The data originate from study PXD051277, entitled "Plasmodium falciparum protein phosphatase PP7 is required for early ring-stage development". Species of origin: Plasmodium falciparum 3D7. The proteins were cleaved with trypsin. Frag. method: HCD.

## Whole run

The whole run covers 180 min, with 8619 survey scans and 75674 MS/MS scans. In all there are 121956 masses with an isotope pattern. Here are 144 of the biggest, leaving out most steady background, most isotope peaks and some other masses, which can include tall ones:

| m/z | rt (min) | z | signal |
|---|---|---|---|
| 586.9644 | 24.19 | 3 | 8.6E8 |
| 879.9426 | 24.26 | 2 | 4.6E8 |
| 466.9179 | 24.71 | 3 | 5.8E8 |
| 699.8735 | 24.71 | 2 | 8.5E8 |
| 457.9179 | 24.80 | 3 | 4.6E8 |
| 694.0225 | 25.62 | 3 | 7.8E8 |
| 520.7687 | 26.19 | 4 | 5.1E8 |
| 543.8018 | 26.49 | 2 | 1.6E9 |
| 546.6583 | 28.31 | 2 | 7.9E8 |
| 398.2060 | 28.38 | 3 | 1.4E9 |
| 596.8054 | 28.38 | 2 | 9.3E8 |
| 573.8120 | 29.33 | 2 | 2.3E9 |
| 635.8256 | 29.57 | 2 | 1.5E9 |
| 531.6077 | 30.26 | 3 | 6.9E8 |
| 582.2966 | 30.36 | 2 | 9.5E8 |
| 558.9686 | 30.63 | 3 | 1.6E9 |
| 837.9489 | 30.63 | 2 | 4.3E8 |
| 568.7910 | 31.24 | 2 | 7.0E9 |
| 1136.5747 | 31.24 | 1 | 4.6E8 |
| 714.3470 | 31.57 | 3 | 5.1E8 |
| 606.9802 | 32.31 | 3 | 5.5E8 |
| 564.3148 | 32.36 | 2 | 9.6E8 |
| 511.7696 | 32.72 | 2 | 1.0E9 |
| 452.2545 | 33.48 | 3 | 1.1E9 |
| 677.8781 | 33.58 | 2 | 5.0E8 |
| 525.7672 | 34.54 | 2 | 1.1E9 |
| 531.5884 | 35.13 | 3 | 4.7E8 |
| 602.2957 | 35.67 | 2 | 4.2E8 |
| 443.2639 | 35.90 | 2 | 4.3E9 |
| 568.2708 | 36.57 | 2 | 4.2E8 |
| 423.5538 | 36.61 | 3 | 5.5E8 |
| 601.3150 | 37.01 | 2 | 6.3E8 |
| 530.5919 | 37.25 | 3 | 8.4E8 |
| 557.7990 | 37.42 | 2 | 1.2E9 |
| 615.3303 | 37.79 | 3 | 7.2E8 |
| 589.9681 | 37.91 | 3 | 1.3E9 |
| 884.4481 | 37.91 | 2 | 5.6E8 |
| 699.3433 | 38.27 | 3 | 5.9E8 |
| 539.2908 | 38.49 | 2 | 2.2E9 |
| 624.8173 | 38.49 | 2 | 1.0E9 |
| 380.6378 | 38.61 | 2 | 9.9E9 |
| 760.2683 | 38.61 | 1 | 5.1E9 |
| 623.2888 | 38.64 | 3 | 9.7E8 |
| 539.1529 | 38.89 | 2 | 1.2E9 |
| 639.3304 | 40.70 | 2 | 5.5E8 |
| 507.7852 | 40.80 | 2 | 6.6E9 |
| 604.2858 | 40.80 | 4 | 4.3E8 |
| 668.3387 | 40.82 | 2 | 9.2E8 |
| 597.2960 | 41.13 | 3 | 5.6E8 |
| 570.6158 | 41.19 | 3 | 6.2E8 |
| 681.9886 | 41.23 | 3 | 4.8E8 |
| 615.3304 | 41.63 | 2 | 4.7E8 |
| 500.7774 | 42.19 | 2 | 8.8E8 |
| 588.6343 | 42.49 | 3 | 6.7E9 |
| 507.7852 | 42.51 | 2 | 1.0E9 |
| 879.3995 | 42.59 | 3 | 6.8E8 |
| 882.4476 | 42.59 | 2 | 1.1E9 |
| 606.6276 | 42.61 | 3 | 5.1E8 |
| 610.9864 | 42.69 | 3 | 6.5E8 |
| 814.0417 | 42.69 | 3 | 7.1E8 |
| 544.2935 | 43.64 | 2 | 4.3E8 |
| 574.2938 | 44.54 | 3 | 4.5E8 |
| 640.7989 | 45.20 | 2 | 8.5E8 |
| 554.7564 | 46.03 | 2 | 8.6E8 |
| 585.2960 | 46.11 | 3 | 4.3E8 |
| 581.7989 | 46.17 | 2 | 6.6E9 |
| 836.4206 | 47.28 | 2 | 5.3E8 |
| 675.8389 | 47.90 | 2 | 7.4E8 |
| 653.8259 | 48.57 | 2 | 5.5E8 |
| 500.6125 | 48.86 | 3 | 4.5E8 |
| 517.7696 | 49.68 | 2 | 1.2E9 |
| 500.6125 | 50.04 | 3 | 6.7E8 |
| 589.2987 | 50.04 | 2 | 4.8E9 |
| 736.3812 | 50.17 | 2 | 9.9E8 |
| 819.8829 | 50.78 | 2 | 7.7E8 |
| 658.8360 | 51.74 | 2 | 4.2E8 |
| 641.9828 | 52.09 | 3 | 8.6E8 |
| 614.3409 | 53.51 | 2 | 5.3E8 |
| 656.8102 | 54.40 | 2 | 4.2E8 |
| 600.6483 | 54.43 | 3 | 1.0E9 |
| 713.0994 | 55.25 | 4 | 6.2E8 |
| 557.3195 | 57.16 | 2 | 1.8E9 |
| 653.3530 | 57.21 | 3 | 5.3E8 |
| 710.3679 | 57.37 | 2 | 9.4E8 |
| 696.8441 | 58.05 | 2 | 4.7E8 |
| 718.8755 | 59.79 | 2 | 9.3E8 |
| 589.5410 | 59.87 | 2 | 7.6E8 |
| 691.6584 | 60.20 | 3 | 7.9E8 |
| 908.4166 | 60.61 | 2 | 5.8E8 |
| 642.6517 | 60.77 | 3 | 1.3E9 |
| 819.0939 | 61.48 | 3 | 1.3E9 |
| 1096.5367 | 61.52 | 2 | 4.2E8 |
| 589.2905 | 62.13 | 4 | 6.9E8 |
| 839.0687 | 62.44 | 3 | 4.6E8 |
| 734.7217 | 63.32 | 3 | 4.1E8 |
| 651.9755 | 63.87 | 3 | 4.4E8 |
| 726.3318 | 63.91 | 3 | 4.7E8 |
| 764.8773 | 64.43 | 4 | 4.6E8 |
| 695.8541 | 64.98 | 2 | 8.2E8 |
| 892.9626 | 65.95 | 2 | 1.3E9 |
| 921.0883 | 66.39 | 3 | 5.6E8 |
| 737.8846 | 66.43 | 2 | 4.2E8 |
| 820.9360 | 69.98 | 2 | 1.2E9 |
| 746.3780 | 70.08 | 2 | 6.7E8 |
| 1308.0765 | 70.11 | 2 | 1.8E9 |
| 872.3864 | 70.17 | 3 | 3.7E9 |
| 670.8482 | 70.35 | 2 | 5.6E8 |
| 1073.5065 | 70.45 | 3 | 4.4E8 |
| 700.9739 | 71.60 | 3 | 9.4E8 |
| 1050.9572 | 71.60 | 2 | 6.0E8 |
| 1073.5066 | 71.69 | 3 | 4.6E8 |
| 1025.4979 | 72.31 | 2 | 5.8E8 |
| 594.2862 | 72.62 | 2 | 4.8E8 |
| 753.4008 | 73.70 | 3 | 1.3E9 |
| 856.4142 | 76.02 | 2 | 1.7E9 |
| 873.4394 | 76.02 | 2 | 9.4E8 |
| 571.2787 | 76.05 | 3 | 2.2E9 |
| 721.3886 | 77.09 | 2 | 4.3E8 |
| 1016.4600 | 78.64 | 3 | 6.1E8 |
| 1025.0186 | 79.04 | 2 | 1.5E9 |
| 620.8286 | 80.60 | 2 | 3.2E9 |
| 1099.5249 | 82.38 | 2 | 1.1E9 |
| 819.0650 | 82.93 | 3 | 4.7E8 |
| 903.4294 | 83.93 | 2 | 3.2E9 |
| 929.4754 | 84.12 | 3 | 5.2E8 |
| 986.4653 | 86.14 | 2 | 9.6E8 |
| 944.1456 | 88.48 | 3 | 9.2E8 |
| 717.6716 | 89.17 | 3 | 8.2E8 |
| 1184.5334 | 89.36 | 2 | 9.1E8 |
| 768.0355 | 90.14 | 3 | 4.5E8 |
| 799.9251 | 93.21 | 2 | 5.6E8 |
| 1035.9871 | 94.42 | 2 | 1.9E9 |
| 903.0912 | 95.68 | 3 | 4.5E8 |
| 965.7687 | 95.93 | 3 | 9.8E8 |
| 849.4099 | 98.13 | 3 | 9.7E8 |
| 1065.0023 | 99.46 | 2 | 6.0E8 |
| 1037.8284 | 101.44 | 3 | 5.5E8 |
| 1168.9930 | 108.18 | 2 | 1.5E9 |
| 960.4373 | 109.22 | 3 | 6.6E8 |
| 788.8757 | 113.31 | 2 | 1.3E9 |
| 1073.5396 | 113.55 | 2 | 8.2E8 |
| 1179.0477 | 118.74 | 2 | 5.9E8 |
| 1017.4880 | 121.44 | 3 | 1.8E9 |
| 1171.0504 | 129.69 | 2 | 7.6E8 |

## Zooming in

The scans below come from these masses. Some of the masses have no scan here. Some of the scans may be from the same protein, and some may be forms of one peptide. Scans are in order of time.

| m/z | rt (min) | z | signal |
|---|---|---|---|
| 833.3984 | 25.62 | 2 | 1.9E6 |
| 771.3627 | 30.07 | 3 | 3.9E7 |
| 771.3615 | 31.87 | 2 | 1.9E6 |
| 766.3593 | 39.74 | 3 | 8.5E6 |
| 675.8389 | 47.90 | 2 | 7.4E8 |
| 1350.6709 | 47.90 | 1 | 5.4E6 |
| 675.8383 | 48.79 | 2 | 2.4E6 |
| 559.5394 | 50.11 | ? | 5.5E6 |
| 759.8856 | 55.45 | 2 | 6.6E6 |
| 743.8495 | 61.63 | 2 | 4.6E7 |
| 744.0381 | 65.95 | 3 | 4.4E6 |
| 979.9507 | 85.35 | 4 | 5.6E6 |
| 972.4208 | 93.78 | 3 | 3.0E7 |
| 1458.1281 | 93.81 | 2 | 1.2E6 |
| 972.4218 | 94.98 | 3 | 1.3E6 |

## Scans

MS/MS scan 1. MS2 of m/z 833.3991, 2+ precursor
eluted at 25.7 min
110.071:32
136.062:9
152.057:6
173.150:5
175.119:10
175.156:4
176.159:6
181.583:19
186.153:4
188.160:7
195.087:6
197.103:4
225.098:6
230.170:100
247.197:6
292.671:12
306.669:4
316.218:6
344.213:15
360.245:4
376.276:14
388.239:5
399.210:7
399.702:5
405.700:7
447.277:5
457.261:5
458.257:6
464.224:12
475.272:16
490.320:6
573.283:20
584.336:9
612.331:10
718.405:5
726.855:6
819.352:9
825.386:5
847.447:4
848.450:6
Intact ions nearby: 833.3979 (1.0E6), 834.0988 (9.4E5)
Top candidate: [TMT6plex]-NNDMDENNNK[TMT6plex]
Est. probability: 99%
Other contenders: none
Ion assignments:
110.071:32 "?"
136.062:9 "?"
152.057:6 "?"
173.150:5 "?"
175.119:10 "?"
175.156:4 "?"
176.159:6 "?"
181.583:19 "?"
186.153:4 "?"
188.160:7 "?"
195.087:6 "?"
197.103:4 "?"
225.098:6 "?"
230.170:100 "whole tag"
247.197:6 "?"
292.671:12 "?"
306.669:4 "?"
316.218:6 "a1"
344.213:15 "b1"
360.245:4 "?"
376.276:14 "y1"
388.239:5 "?"
399.210:7 "?"
399.702:5 "?"
405.700:7 "?"
447.277:5 "?"
457.261:5 "?"
458.257:6 "b2"
464.224:12 "?"
475.272:16 "?"
490.320:6 "y2"
573.283:20 "b3"
584.336:9 "?"
612.331:10 "?"
718.405:5 "y4"
726.855:6 "?"
819.352:9 "b5"
825.386:5 "?"
847.447:4 "y5"
848.450:6 "?"

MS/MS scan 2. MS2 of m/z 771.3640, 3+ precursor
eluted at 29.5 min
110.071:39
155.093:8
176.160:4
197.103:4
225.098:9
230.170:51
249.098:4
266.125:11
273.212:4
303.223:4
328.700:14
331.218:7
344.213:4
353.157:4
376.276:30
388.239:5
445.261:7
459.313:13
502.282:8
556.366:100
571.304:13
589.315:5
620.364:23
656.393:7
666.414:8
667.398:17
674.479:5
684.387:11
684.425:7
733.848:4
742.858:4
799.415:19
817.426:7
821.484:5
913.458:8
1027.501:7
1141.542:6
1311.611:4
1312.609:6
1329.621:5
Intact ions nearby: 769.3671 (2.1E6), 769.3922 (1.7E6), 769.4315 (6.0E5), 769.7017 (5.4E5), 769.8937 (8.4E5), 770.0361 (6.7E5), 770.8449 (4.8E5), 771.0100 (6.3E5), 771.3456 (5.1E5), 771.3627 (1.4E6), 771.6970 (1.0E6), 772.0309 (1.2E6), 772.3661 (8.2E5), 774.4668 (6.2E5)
Top candidate: [TMT6plex]-TGGGS[Phospho]LDNNNTSHQPM[Oxidation]K[TMT6plex]
Est. probability: 40%
Other contenders: [TMT6plex]-TGGGSLDNNNTS[Phospho]HQPM[Oxidation]K[TMT6plex], probability 30%; [TMT6plex]-TGGGSLDNNNT[Phospho]SHQPM[Oxidation]K[TMT6plex], probability 25%
The site of the modification is ambiguous.
Ion assignments for the first candidate:
110.071:39 "imm(H)"
155.093:8 "?"
176.160:4 "?"
197.103:4 "?"
225.098:9 "?"
230.170:51 "whole tag"
249.098:4 "?"
266.125:11 "?"
273.212:4 "?"
303.223:4 "a1"
328.700:14 "?"
331.218:7 "b1"
344.213:4 "?"
353.157:4 "int SHQ"
376.276:30 "y1"
388.239:5 "b2"
445.261:7 "b3"
459.313:13 "y2-64"
502.282:8 "b4"
556.366:100 "y3-64"
571.304:13 "b5-98"
589.315:5 "?"
620.364:23 "y3"
656.393:7 "?"
666.414:8 "?"
667.398:17 "?"
674.479:5 "?"
684.387:11 "b6-98"
684.425:7 "y4-64"
733.848:4 "b13-98^2+"
742.858:4 "?"
799.415:19 "b7-98"
817.426:7 "?"
821.484:5 "y5-64"
913.458:8 "b8-98"
1027.501:7 "b9-98"
1141.542:6 "b10-98"
1311.611:4 "?"
1312.609:6 "?"
1329.621:5 "b12-98"

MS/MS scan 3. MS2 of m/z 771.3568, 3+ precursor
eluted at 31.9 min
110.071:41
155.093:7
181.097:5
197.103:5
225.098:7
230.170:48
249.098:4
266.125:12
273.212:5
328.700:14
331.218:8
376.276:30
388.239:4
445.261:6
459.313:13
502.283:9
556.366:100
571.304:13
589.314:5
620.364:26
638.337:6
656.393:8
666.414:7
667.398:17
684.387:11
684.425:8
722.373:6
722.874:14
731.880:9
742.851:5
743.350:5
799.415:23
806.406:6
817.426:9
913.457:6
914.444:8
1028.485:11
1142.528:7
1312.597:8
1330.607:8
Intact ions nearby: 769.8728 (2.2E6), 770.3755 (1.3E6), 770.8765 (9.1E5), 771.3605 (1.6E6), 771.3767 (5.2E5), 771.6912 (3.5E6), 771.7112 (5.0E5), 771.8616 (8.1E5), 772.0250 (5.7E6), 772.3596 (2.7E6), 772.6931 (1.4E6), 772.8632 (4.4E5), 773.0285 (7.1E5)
Top candidate: [TMT6plex]-TGGGSLDNNNTS[Phospho]HQPM[Oxidation]K[TMT6plex]
Est. probability: 55%
Other contenders: [TMT6plex]-TGGGSLDNNNT[Phospho]SHQPM[Oxidation]K[TMT6plex], probability 35%
The site of the modification is ambiguous.
Ion assignments for the first candidate:
110.071:41 "imm(H)"
155.093:7 "?"
181.097:5 "?"
197.103:5 "?"
225.098:7 "?"
230.170:48 "whole tag"
249.098:4 "?"
266.125:12 "?"
273.212:5 "?"
328.700:14 "?"
331.218:8 "b1"
376.276:30 "y1"
388.239:4 "b2"
445.261:6 "b3"
459.313:13 "y2-64"
502.283:9 "b4"
556.366:100 "y3-64"
571.304:13 "b5-18"
589.314:5 "b5"
620.364:26 "y3"
638.337:6 "?"
656.393:8 "?"
666.414:7 "?"
667.398:17 "?"
684.387:11 "b6-18"
684.425:8 "y4-64"
722.373:6 "?"
722.874:14 "?"
731.880:9 "?"
742.851:5 "?"
743.350:5 "?"
799.415:23 "b7-18"
806.406:6 "?"
817.426:9 "b7"
913.457:6 "b8-18"
914.444:8 "b8-17"
1028.485:11 "b9-17"
1142.528:7 "b10-17"
1312.597:8 "?"
1330.607:8 "?"

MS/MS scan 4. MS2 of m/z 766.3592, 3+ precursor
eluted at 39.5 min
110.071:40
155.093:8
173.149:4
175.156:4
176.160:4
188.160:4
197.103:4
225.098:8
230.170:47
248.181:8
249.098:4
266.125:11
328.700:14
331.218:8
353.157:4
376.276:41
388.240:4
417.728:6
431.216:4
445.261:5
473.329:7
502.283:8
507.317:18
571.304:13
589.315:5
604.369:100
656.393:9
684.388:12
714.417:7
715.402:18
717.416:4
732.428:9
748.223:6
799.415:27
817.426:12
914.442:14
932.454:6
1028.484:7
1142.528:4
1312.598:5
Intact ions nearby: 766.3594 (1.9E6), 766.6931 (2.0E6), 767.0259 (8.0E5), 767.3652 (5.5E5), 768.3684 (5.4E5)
Top candidate: [TMT6plex]-TGGGSLDN[Deamidated]NNT[Phospho]SHQPMK[TMT6plex]
Est. probability: 85%
Other contenders: none
Ion assignments:
110.071:40 "imm(H)"
155.093:8 "?"
173.149:4 "?"
175.156:4 "?"
176.160:4 "?"
188.160:4 "?"
197.103:4 "int SH-28"
225.098:8 "int SH"
230.170:47 "whole tag"
248.181:8 "?"
249.098:4 "?"
266.125:11 "int HQ"
328.700:14 "?"
331.218:8 "b1"
353.157:4 "int SHQ"
376.276:41 "y1"
388.240:4 "b2"
417.728:6 "?"
431.216:4 "?"
445.261:5 "b3"
473.329:7 "?"
502.283:8 "b4"
507.317:18 "y2"
571.304:13 "b5-18"
589.315:5 "b5"
604.369:100 "y3"
656.393:9 "?"
684.388:12 "b6-18"
714.417:7 "y4-18"
715.402:18 "y4-17"
717.416:4 "?"
732.428:9 "y4"
748.223:6 "?"
799.415:27 "b7-18"
817.426:12 "b7"
914.442:14 "b8-18"
932.454:6 "b8"
1028.484:7 "b9-18"
1142.528:4 "b10-18"
1312.598:5 "?"

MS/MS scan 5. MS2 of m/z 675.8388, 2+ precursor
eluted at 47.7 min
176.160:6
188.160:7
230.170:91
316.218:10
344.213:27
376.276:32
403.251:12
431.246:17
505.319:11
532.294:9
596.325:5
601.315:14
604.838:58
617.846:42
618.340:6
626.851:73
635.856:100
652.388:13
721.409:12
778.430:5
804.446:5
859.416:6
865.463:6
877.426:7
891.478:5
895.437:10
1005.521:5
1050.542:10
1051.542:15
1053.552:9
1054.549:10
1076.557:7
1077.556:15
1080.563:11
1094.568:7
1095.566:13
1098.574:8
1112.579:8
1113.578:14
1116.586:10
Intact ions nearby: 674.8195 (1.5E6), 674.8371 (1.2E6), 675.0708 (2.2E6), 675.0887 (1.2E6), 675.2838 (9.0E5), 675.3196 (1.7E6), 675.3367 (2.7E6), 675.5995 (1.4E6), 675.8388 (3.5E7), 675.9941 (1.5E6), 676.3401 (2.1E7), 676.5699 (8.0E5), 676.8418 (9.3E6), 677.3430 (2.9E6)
Top candidate: [TMT6plex]-NSTS[Phospho]FEK[TMT6plex]
Est. probability: 99%
Other contenders: none
Ion assignments:
176.160:6 "?"
188.160:7 "?"
230.170:91 "whole tag"
316.218:10 "a1"
344.213:27 "b1"
376.276:32 "y1"
403.251:12 "a2"
431.246:17 "b2"
505.319:11 "y2"
532.294:9 "b3"
596.325:5 "?"
601.315:14 "b4-98"
604.838:58 "?"
617.846:42 "?"
618.340:6 "?"
626.851:73 "prec-98^2+"
635.856:100 "?"
652.388:13 "y3"
721.409:12 "y4-98"
778.430:5 "?"
804.446:5 "?"
859.416:6 "?"
865.463:6 "?"
877.426:7 "b6-98"
891.478:5 "?"
895.437:10 "?"
1005.521:5 "?"
1050.542:10 "?"
1051.542:15 "?"
1053.552:9 "?"
1054.549:10 "?"
1076.557:7 "?"
1077.556:15 "?"
1080.563:11 "?"
1094.568:7 "?"
1095.566:13 "?"
1098.574:8 "?"
1112.579:8 "?"
1113.578:14 "?"
1116.586:10 "?"

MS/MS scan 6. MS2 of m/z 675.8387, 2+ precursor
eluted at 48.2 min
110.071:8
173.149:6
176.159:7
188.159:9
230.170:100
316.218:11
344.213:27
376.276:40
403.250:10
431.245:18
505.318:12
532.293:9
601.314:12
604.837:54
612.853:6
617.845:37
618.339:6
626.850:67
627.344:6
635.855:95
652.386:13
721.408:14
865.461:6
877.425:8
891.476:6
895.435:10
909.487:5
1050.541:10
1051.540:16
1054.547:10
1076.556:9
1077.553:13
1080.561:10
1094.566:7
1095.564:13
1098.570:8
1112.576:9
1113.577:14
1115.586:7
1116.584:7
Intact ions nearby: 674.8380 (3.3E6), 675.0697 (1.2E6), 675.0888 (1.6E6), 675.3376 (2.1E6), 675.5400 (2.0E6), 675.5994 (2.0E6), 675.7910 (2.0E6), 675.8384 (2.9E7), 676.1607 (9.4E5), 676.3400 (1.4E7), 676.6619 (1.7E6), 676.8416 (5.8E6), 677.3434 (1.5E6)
Same precursor as scan 5. Shared peaks include that scan's b1, b2, b3, y1, y2 and y3.
Top candidate: [TMT6plex]-NSTS[Phospho]FEK[TMT6plex]
Est. probability: 99%
Other contenders: none
Ion assignments:
110.071:8 "?"
173.149:6 "?"
176.159:7 "?"
188.159:9 "?"
230.170:100 "whole tag"
316.218:11 "a1"
344.213:27 "b1"
376.276:40 "y1"
403.250:10 "a2"
431.245:18 "b2"
505.318:12 "y2"
532.293:9 "b3"
601.314:12 "b4-98"
604.837:54 "?"
612.853:6 "?"
617.845:37 "?"
618.339:6 "?"
626.850:67 "prec-98^2+"
627.344:6 "?"
635.855:95 "?"
652.386:13 "y3"
721.408:14 "y4-98"
865.461:6 "?"
877.425:8 "b6-98"
891.476:6 "?"
895.435:10 "?"
909.487:5 "y6-98"
1050.541:10 "?"
1051.540:16 "?"
1054.547:10 "?"
1076.556:9 "?"
1077.553:13 "?"
1080.561:10 "?"
1094.566:7 "?"
1095.564:13 "?"
1098.570:8 "?"
1112.576:9 "?"
1113.577:14 "?"
1115.586:7 "?"
1116.584:7 "?"

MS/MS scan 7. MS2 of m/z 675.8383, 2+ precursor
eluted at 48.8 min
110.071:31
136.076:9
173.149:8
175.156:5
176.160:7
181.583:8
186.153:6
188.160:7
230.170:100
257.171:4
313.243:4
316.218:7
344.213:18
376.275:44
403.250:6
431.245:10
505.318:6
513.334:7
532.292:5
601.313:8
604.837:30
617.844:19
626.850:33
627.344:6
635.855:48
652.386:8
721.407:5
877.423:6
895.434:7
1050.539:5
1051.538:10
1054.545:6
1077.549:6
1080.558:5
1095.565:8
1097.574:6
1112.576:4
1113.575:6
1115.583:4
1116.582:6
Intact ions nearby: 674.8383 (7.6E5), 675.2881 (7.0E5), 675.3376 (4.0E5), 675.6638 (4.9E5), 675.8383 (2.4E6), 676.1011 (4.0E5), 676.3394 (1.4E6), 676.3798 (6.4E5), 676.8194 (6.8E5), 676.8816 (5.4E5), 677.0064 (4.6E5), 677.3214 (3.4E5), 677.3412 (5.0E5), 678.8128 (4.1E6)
Same precursor as scan 6. Recurring here: that scan's b1, b2, b3, y1, y2 and y3.
Top candidate: [TMT6plex]-NSTS[Phospho]FEK[TMT6plex]
Est. probability: 98%
Other contenders: none
Ion assignments:
110.071:31 "?"
136.076:9 "?"
173.149:8 "?"
175.156:5 "?"
176.160:7 "?"
181.583:8 "?"
186.153:6 "?"
188.160:7 "?"
230.170:100 "whole tag"
257.171:4 "?"
313.243:4 "?"
316.218:7 "a1"
344.213:18 "b1"
376.275:44 "y1"
403.250:6 "a2"
431.245:10 "b2"
505.318:6 "y2"
513.334:7 "?"
532.292:5 "b3"
601.313:8 "b4-98"
604.837:30 "?"
617.844:19 "?"
626.850:33 "prec-98^2+"
627.344:6 "?"
635.855:48 "?"
652.386:8 "y3"
721.407:5 "y4-98"
877.423:6 "b6-98"
895.434:7 "?"
1050.539:5 "?"
1051.538:10 "?"
1054.545:6 "?"
1077.549:6 "?"
1080.558:5 "?"
1095.565:8 "?"
1097.574:6 "?"
1112.576:4 "?"
1113.575:6 "?"
1115.583:4 "?"
1116.582:6 "?"

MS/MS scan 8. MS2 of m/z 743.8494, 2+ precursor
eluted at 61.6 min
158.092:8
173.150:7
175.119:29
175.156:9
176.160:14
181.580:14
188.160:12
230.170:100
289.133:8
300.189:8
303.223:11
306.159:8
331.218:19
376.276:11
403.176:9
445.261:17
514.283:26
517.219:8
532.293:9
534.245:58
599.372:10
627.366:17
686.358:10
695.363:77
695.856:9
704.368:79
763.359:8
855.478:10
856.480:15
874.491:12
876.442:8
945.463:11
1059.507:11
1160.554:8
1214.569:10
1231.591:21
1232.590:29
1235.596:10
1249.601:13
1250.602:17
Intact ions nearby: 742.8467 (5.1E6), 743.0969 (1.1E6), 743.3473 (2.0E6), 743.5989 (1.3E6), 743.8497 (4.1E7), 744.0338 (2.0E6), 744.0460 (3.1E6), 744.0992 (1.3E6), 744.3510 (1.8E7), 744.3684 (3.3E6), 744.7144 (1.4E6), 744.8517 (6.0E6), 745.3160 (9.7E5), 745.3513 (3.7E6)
Top candidate: [TMT6plex]-TNS[Phospho]IIDNNMR
Est. probability: 99%
Other contenders: none
Ion assignments:
158.092:8 "y1-17"
173.150:7 "?"
175.119:29 "y1"
175.156:9 "?"
176.160:14 "?"
181.580:14 "?"
188.160:12 "?"
230.170:100 "whole tag"
289.133:8 "y2-17"
300.189:8 "?"
303.223:11 "a1"
306.159:8 "y2"
331.218:19 "b1"
376.276:11 "?"
403.176:9 "y3-17"
445.261:17 "b2"
514.283:26 "b3-98"
517.219:8 "y4-17"
532.293:9 "?"
534.245:58 "y4"
599.372:10 "?"
627.366:17 "b4-98"
686.358:10 "?"
695.363:77 "?"
695.856:9 "?"
704.368:79 "?"
763.359:8 "?"
855.478:10 "b6-98"
856.480:15 "?"
874.491:12 "?"
876.442:8 "?"
945.463:11 "?"
1059.507:11 "?"
1160.554:8 "?"
1214.569:10 "?"
1231.591:21 "?"
1232.590:29 "?"
1235.596:10 "?"
1249.601:13 "?"
1250.602:17 "?"

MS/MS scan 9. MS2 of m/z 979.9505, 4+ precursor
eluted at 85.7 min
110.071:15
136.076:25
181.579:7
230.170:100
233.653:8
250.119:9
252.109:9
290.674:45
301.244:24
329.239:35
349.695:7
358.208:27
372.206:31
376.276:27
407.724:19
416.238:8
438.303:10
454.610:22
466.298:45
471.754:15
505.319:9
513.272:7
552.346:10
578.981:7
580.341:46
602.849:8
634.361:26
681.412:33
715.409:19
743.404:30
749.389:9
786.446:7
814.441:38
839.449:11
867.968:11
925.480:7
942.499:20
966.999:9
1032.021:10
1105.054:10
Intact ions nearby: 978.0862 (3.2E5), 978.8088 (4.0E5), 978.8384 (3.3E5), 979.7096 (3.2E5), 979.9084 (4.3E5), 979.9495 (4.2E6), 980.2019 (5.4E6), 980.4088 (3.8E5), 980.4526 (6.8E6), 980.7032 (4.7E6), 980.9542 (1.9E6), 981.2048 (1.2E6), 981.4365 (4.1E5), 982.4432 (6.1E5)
Top candidate: [TMT6plex]-VHNYAQM[Oxidation]EDNYFET[Phospho]DEEDK[TMT6plex]RVDEEK[TMT6plex]
Est. probability: 98%
Other contenders: none
Ion assignments:
110.071:15 "imm(H)"
136.076:25 "imm(Y)"
181.579:7 "?"
230.170:100 "whole tag"
233.653:8 "b2^2+"
250.119:9 "?"
252.109:9 "int HN"
290.674:45 "b3^2+"
301.244:24 "a1"
329.239:35 "b1"
349.695:7 "?"
358.208:27 "?"
372.206:31 "b4^2+"
376.276:27 "y1"
407.724:19 "b5^2+"
416.238:8 "?"
438.303:10 "a2"
454.610:22 "y7^3+"
466.298:45 "b2"
471.754:15 "b6^2+"
505.319:9 "y2"
513.272:7 "?"
552.346:10 "a3"
578.981:7 "y10^3+"
580.341:46 "b3"
602.849:8 "?"
634.361:26 "y3"
681.412:33 "y7^2+"
715.409:19 "a4"
743.404:30 "b4"
749.389:9 "y4"
786.446:7 "a5"
814.441:38 "b5"
839.449:11 "?"
867.968:11 "y10^2+"
925.480:7 "y11^2+"
942.499:20 "b6"
966.999:9 "y12-98^2+"
1032.021:10 "?"
1105.054:10 "y14-98^2+"

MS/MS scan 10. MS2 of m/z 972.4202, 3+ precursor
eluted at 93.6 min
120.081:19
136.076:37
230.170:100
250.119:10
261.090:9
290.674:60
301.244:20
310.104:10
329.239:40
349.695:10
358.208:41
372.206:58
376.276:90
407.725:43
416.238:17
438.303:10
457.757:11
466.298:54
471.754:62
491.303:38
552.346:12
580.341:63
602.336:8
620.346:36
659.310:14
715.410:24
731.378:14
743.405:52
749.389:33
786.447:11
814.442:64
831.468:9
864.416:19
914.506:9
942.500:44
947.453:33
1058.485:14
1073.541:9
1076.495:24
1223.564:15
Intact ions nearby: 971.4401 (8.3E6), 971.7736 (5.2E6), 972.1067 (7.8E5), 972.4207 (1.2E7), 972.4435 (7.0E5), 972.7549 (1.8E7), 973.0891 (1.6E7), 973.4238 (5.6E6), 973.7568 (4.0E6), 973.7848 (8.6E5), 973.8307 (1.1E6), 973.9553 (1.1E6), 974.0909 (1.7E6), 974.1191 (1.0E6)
Compared with scan 9, this peptide measures about 1001.53 Da lighter. The peaks in common include scan 9's b3^2+, b4, b4^2+, b5, b5^2+, b6, b6^2+ and y1.
Top candidate: [TMT6plex]-VHNYAQMEDNYFET[Phospho]DEEDK[TMT6plex]
Est. probability: 99%
Other contenders: none
Ion assignments:
120.081:19 "imm(F)"
136.076:37 "imm(Y)"
230.170:100 "whole tag"
250.119:10 "?"
261.090:9 "int ME"
290.674:60 "b3^2+"
301.244:20 "a1"
310.104:10 "?"
329.239:40 "b1"
349.695:10 "?"
358.208:41 "?"
372.206:58 "b4^2+"
376.276:90 "y1"
407.725:43 "b5^2+"
416.238:17 "?"
438.303:10 "a2"
457.757:11 "?"
466.298:54 "b2"
471.754:62 "b6^2+"
491.303:38 "y2"
552.346:12 "a3"
580.341:63 "b3"
602.336:8 "y3-18"
620.346:36 "y3"
659.310:14 "b9^2+"
715.410:24 "a4"
731.378:14 "y4-18"
743.405:52 "b4"
749.389:33 "y4"
786.447:11 "a5"
814.442:64 "b5"
831.468:9 "?"
864.416:19 "y5"
914.506:9 "a6"
942.500:44 "b6"
947.453:33 "y6-98"
1058.485:14 "?"
1073.541:9 "b7"
1076.495:24 "y7-98"
1223.564:15 "y8-98"

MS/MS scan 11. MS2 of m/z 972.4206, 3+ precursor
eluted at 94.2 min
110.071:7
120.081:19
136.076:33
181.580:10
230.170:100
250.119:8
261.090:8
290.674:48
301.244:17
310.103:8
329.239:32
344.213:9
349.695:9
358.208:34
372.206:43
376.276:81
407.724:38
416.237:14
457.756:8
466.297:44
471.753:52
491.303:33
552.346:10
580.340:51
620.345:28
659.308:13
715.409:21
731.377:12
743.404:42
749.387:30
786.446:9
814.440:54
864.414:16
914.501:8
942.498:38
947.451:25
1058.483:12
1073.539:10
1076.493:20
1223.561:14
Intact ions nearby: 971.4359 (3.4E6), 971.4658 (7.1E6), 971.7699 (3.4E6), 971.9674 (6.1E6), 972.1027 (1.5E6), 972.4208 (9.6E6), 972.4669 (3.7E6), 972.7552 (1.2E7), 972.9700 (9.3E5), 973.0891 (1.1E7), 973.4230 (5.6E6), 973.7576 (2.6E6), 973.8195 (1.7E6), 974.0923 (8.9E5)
Same precursor as scan 10. The peaks in common include that scan's b6^2+, b7, b9^2+, y1, y2, y3, y4 and y5.
Top candidate: [TMT6plex]-VHNYAQMEDNYFET[Phospho]DEEDK[TMT6plex]
Est. probability: 99%
Other contenders: none
Ion assignments:
110.071:7 "imm(H)"
120.081:19 "imm(F)"
136.076:33 "imm(Y)"
181.580:10 "?"
230.170:100 "whole tag"
250.119:8 "?"
261.090:8 "int ME"
290.674:48 "b3^2+"
301.244:17 "a1"
310.103:8 "?"
329.239:32 "b1"
344.213:9 "?"
349.695:9 "?"
358.208:34 "?"
372.206:43 "b4^2+"
376.276:81 "y1"
407.724:38 "b5^2+"
416.237:14 "?"
457.756:8 "?"
466.297:44 "b2"
471.753:52 "b6^2+"
491.303:33 "y2"
552.346:10 "a3"
580.340:51 "b3"
620.345:28 "y3"
659.308:13 "b9^2+"
715.409:21 "a4"
731.377:12 "y4-18"
743.404:42 "b4"
749.387:30 "y4"
786.446:9 "a5"
814.440:54 "b5"
864.414:16 "y5"
914.501:8 "a6"
942.498:38 "b6"
947.451:25 "y6-98"
1058.483:12 "?"
1073.539:10 "b7"
1076.493:20 "y7-98"
1223.561:14 "y8-98"

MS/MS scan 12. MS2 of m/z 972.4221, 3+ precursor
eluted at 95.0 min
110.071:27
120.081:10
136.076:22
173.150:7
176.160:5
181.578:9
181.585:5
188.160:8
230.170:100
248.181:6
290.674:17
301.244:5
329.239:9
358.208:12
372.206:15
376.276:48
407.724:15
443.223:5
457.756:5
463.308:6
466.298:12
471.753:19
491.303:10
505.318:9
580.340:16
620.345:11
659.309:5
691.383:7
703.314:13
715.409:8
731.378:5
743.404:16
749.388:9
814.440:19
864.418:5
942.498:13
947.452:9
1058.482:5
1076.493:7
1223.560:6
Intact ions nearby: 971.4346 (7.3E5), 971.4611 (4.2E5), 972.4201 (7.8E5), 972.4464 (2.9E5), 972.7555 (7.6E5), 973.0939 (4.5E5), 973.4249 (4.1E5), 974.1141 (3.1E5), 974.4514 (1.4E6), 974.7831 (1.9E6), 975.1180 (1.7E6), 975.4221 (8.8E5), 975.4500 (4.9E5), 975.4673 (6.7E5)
The same precursor as scan 11. The peaks in common include scan 11's b6, b6^2+, b9^2+, y1, y2, y3, y4 and y5.
Top candidate: [TMT6plex]-VHNYAQMEDNYFET[Phospho]DEEDK[TMT6plex]
Est. probability: 98%
Other contenders: none
Ion assignments:
110.071:27 "imm(H)"
120.081:10 "imm(F)"
136.076:22 "imm(Y)"
173.150:7 "?"
176.160:5 "?"
181.578:9 "?"
181.585:5 "?"
188.160:8 "?"
230.170:100 "whole tag"
248.181:6 "?"
290.674:17 "b3^2+"
301.244:5 "a1"
329.239:9 "b1"
358.208:12 "?"
372.206:15 "b4^2+"
376.276:48 "y1"
407.724:15 "b5^2+"
443.223:5 "?"
457.756:5 "?"
463.308:6 "?"
466.298:12 "b2"
471.753:19 "b6^2+"
491.303:10 "y2"
505.318:9 "?"
580.340:16 "b3"
620.345:11 "y3"
659.309:5 "b9^2+"
691.383:7 "?"
703.314:13 "?"
715.409:8 "a4"
731.378:5 "y4-18"
743.404:16 "b4"
749.388:9 "y4"
814.440:19 "b5"
864.418:5 "y5"
942.498:13 "b6"
947.452:9 "y6-98"
1058.482:5 "?"
1076.493:7 "y7-98"
1223.560:6 "y8-98"

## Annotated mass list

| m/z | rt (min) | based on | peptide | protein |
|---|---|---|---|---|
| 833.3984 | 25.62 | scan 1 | [TMT6plex]-NNDMDENNNK[TMT6plex] | Chromodomain-helicase-DNA-binding protein 1 homolog, putative (Q8IJG6) |
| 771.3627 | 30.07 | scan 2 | [TMT6plex]-TGGGS[Phospho]LDNNNTSHQPM[Oxidation]K[TMT6plex] (site uncertain) | Chromodomain-helicase-DNA-binding protein 1 homolog, putative (Q8IJG6) |
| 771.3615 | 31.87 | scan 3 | [TMT6plex]-TGGGSLDNNNTS[Phospho]HQPM[Oxidation]K[TMT6plex] (site uncertain) | Chromodomain-helicase-DNA-binding protein 1 homolog, putative (Q8IJG6) |
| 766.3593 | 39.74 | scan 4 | [TMT6plex]-TGGGSLDN[Deamidated]NNT[Phospho]SHQPMK[TMT6plex] | Chromodomain-helicase-DNA-binding protein 1 homolog, putative (Q8IJG6) |
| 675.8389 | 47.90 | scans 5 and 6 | [TMT6plex]-NSTS[Phospho]FEK[TMT6plex] | Chromodomain-helicase-DNA-binding protein 1 homolog, putative (Q8IJG6) |
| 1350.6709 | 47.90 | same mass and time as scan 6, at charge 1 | [TMT6plex]-NSTS[Phospho]FEK[TMT6plex] | Chromodomain-helicase-DNA-binding protein 1 homolog, putative (Q8IJG6) |
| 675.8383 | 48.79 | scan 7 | [TMT6plex]-NSTS[Phospho]FEK[TMT6plex] | Chromodomain-helicase-DNA-binding protein 1 homolog, putative (Q8IJG6) |
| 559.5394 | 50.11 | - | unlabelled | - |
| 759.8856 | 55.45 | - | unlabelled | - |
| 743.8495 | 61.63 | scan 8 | [TMT6plex]-TNS[Phospho]IIDNNMR | Chromodomain-helicase-DNA-binding protein 1 homolog, putative (Q8IJG6) |
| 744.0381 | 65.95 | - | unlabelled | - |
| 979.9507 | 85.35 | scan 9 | [TMT6plex]-VHNYAQM[Oxidation]EDNYFET[Phospho]DEEDK[TMT6plex]RVDEEK[TMT6plex] | Chromodomain-helicase-DNA-binding protein 1 homolog, putative (Q8IJG6) |
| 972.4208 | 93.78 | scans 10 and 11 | [TMT6plex]-VHNYAQMEDNYFET[Phospho]DEEDK[TMT6plex] | Chromodomain-helicase-DNA-binding protein 1 homolog, putative (Q8IJG6) |
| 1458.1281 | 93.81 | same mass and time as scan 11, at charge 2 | [TMT6plex]-VHNYAQMEDNYFET[Phospho]DEEDK[TMT6plex] | Chromodomain-helicase-DNA-binding protein 1 homolog, putative (Q8IJG6) |
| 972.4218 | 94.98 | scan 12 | [TMT6plex]-VHNYAQMEDNYFET[Phospho]DEEDK[TMT6plex] | Chromodomain-helicase-DNA-binding protein 1 homolog, putative (Q8IJG6) |

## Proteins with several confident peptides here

- Scans 1, 2, 3, 4, 5, 6, 7, 8, 9, 10, 11 and 12: 6 peptides of Chromodomain-helicase-DNA-binding protein 1 homolog, putative (PF3D7_1023900, Q8IJG6). These scans cover residues 310-326, 398-414, 517-526 and 928-952 of its 3328 residues.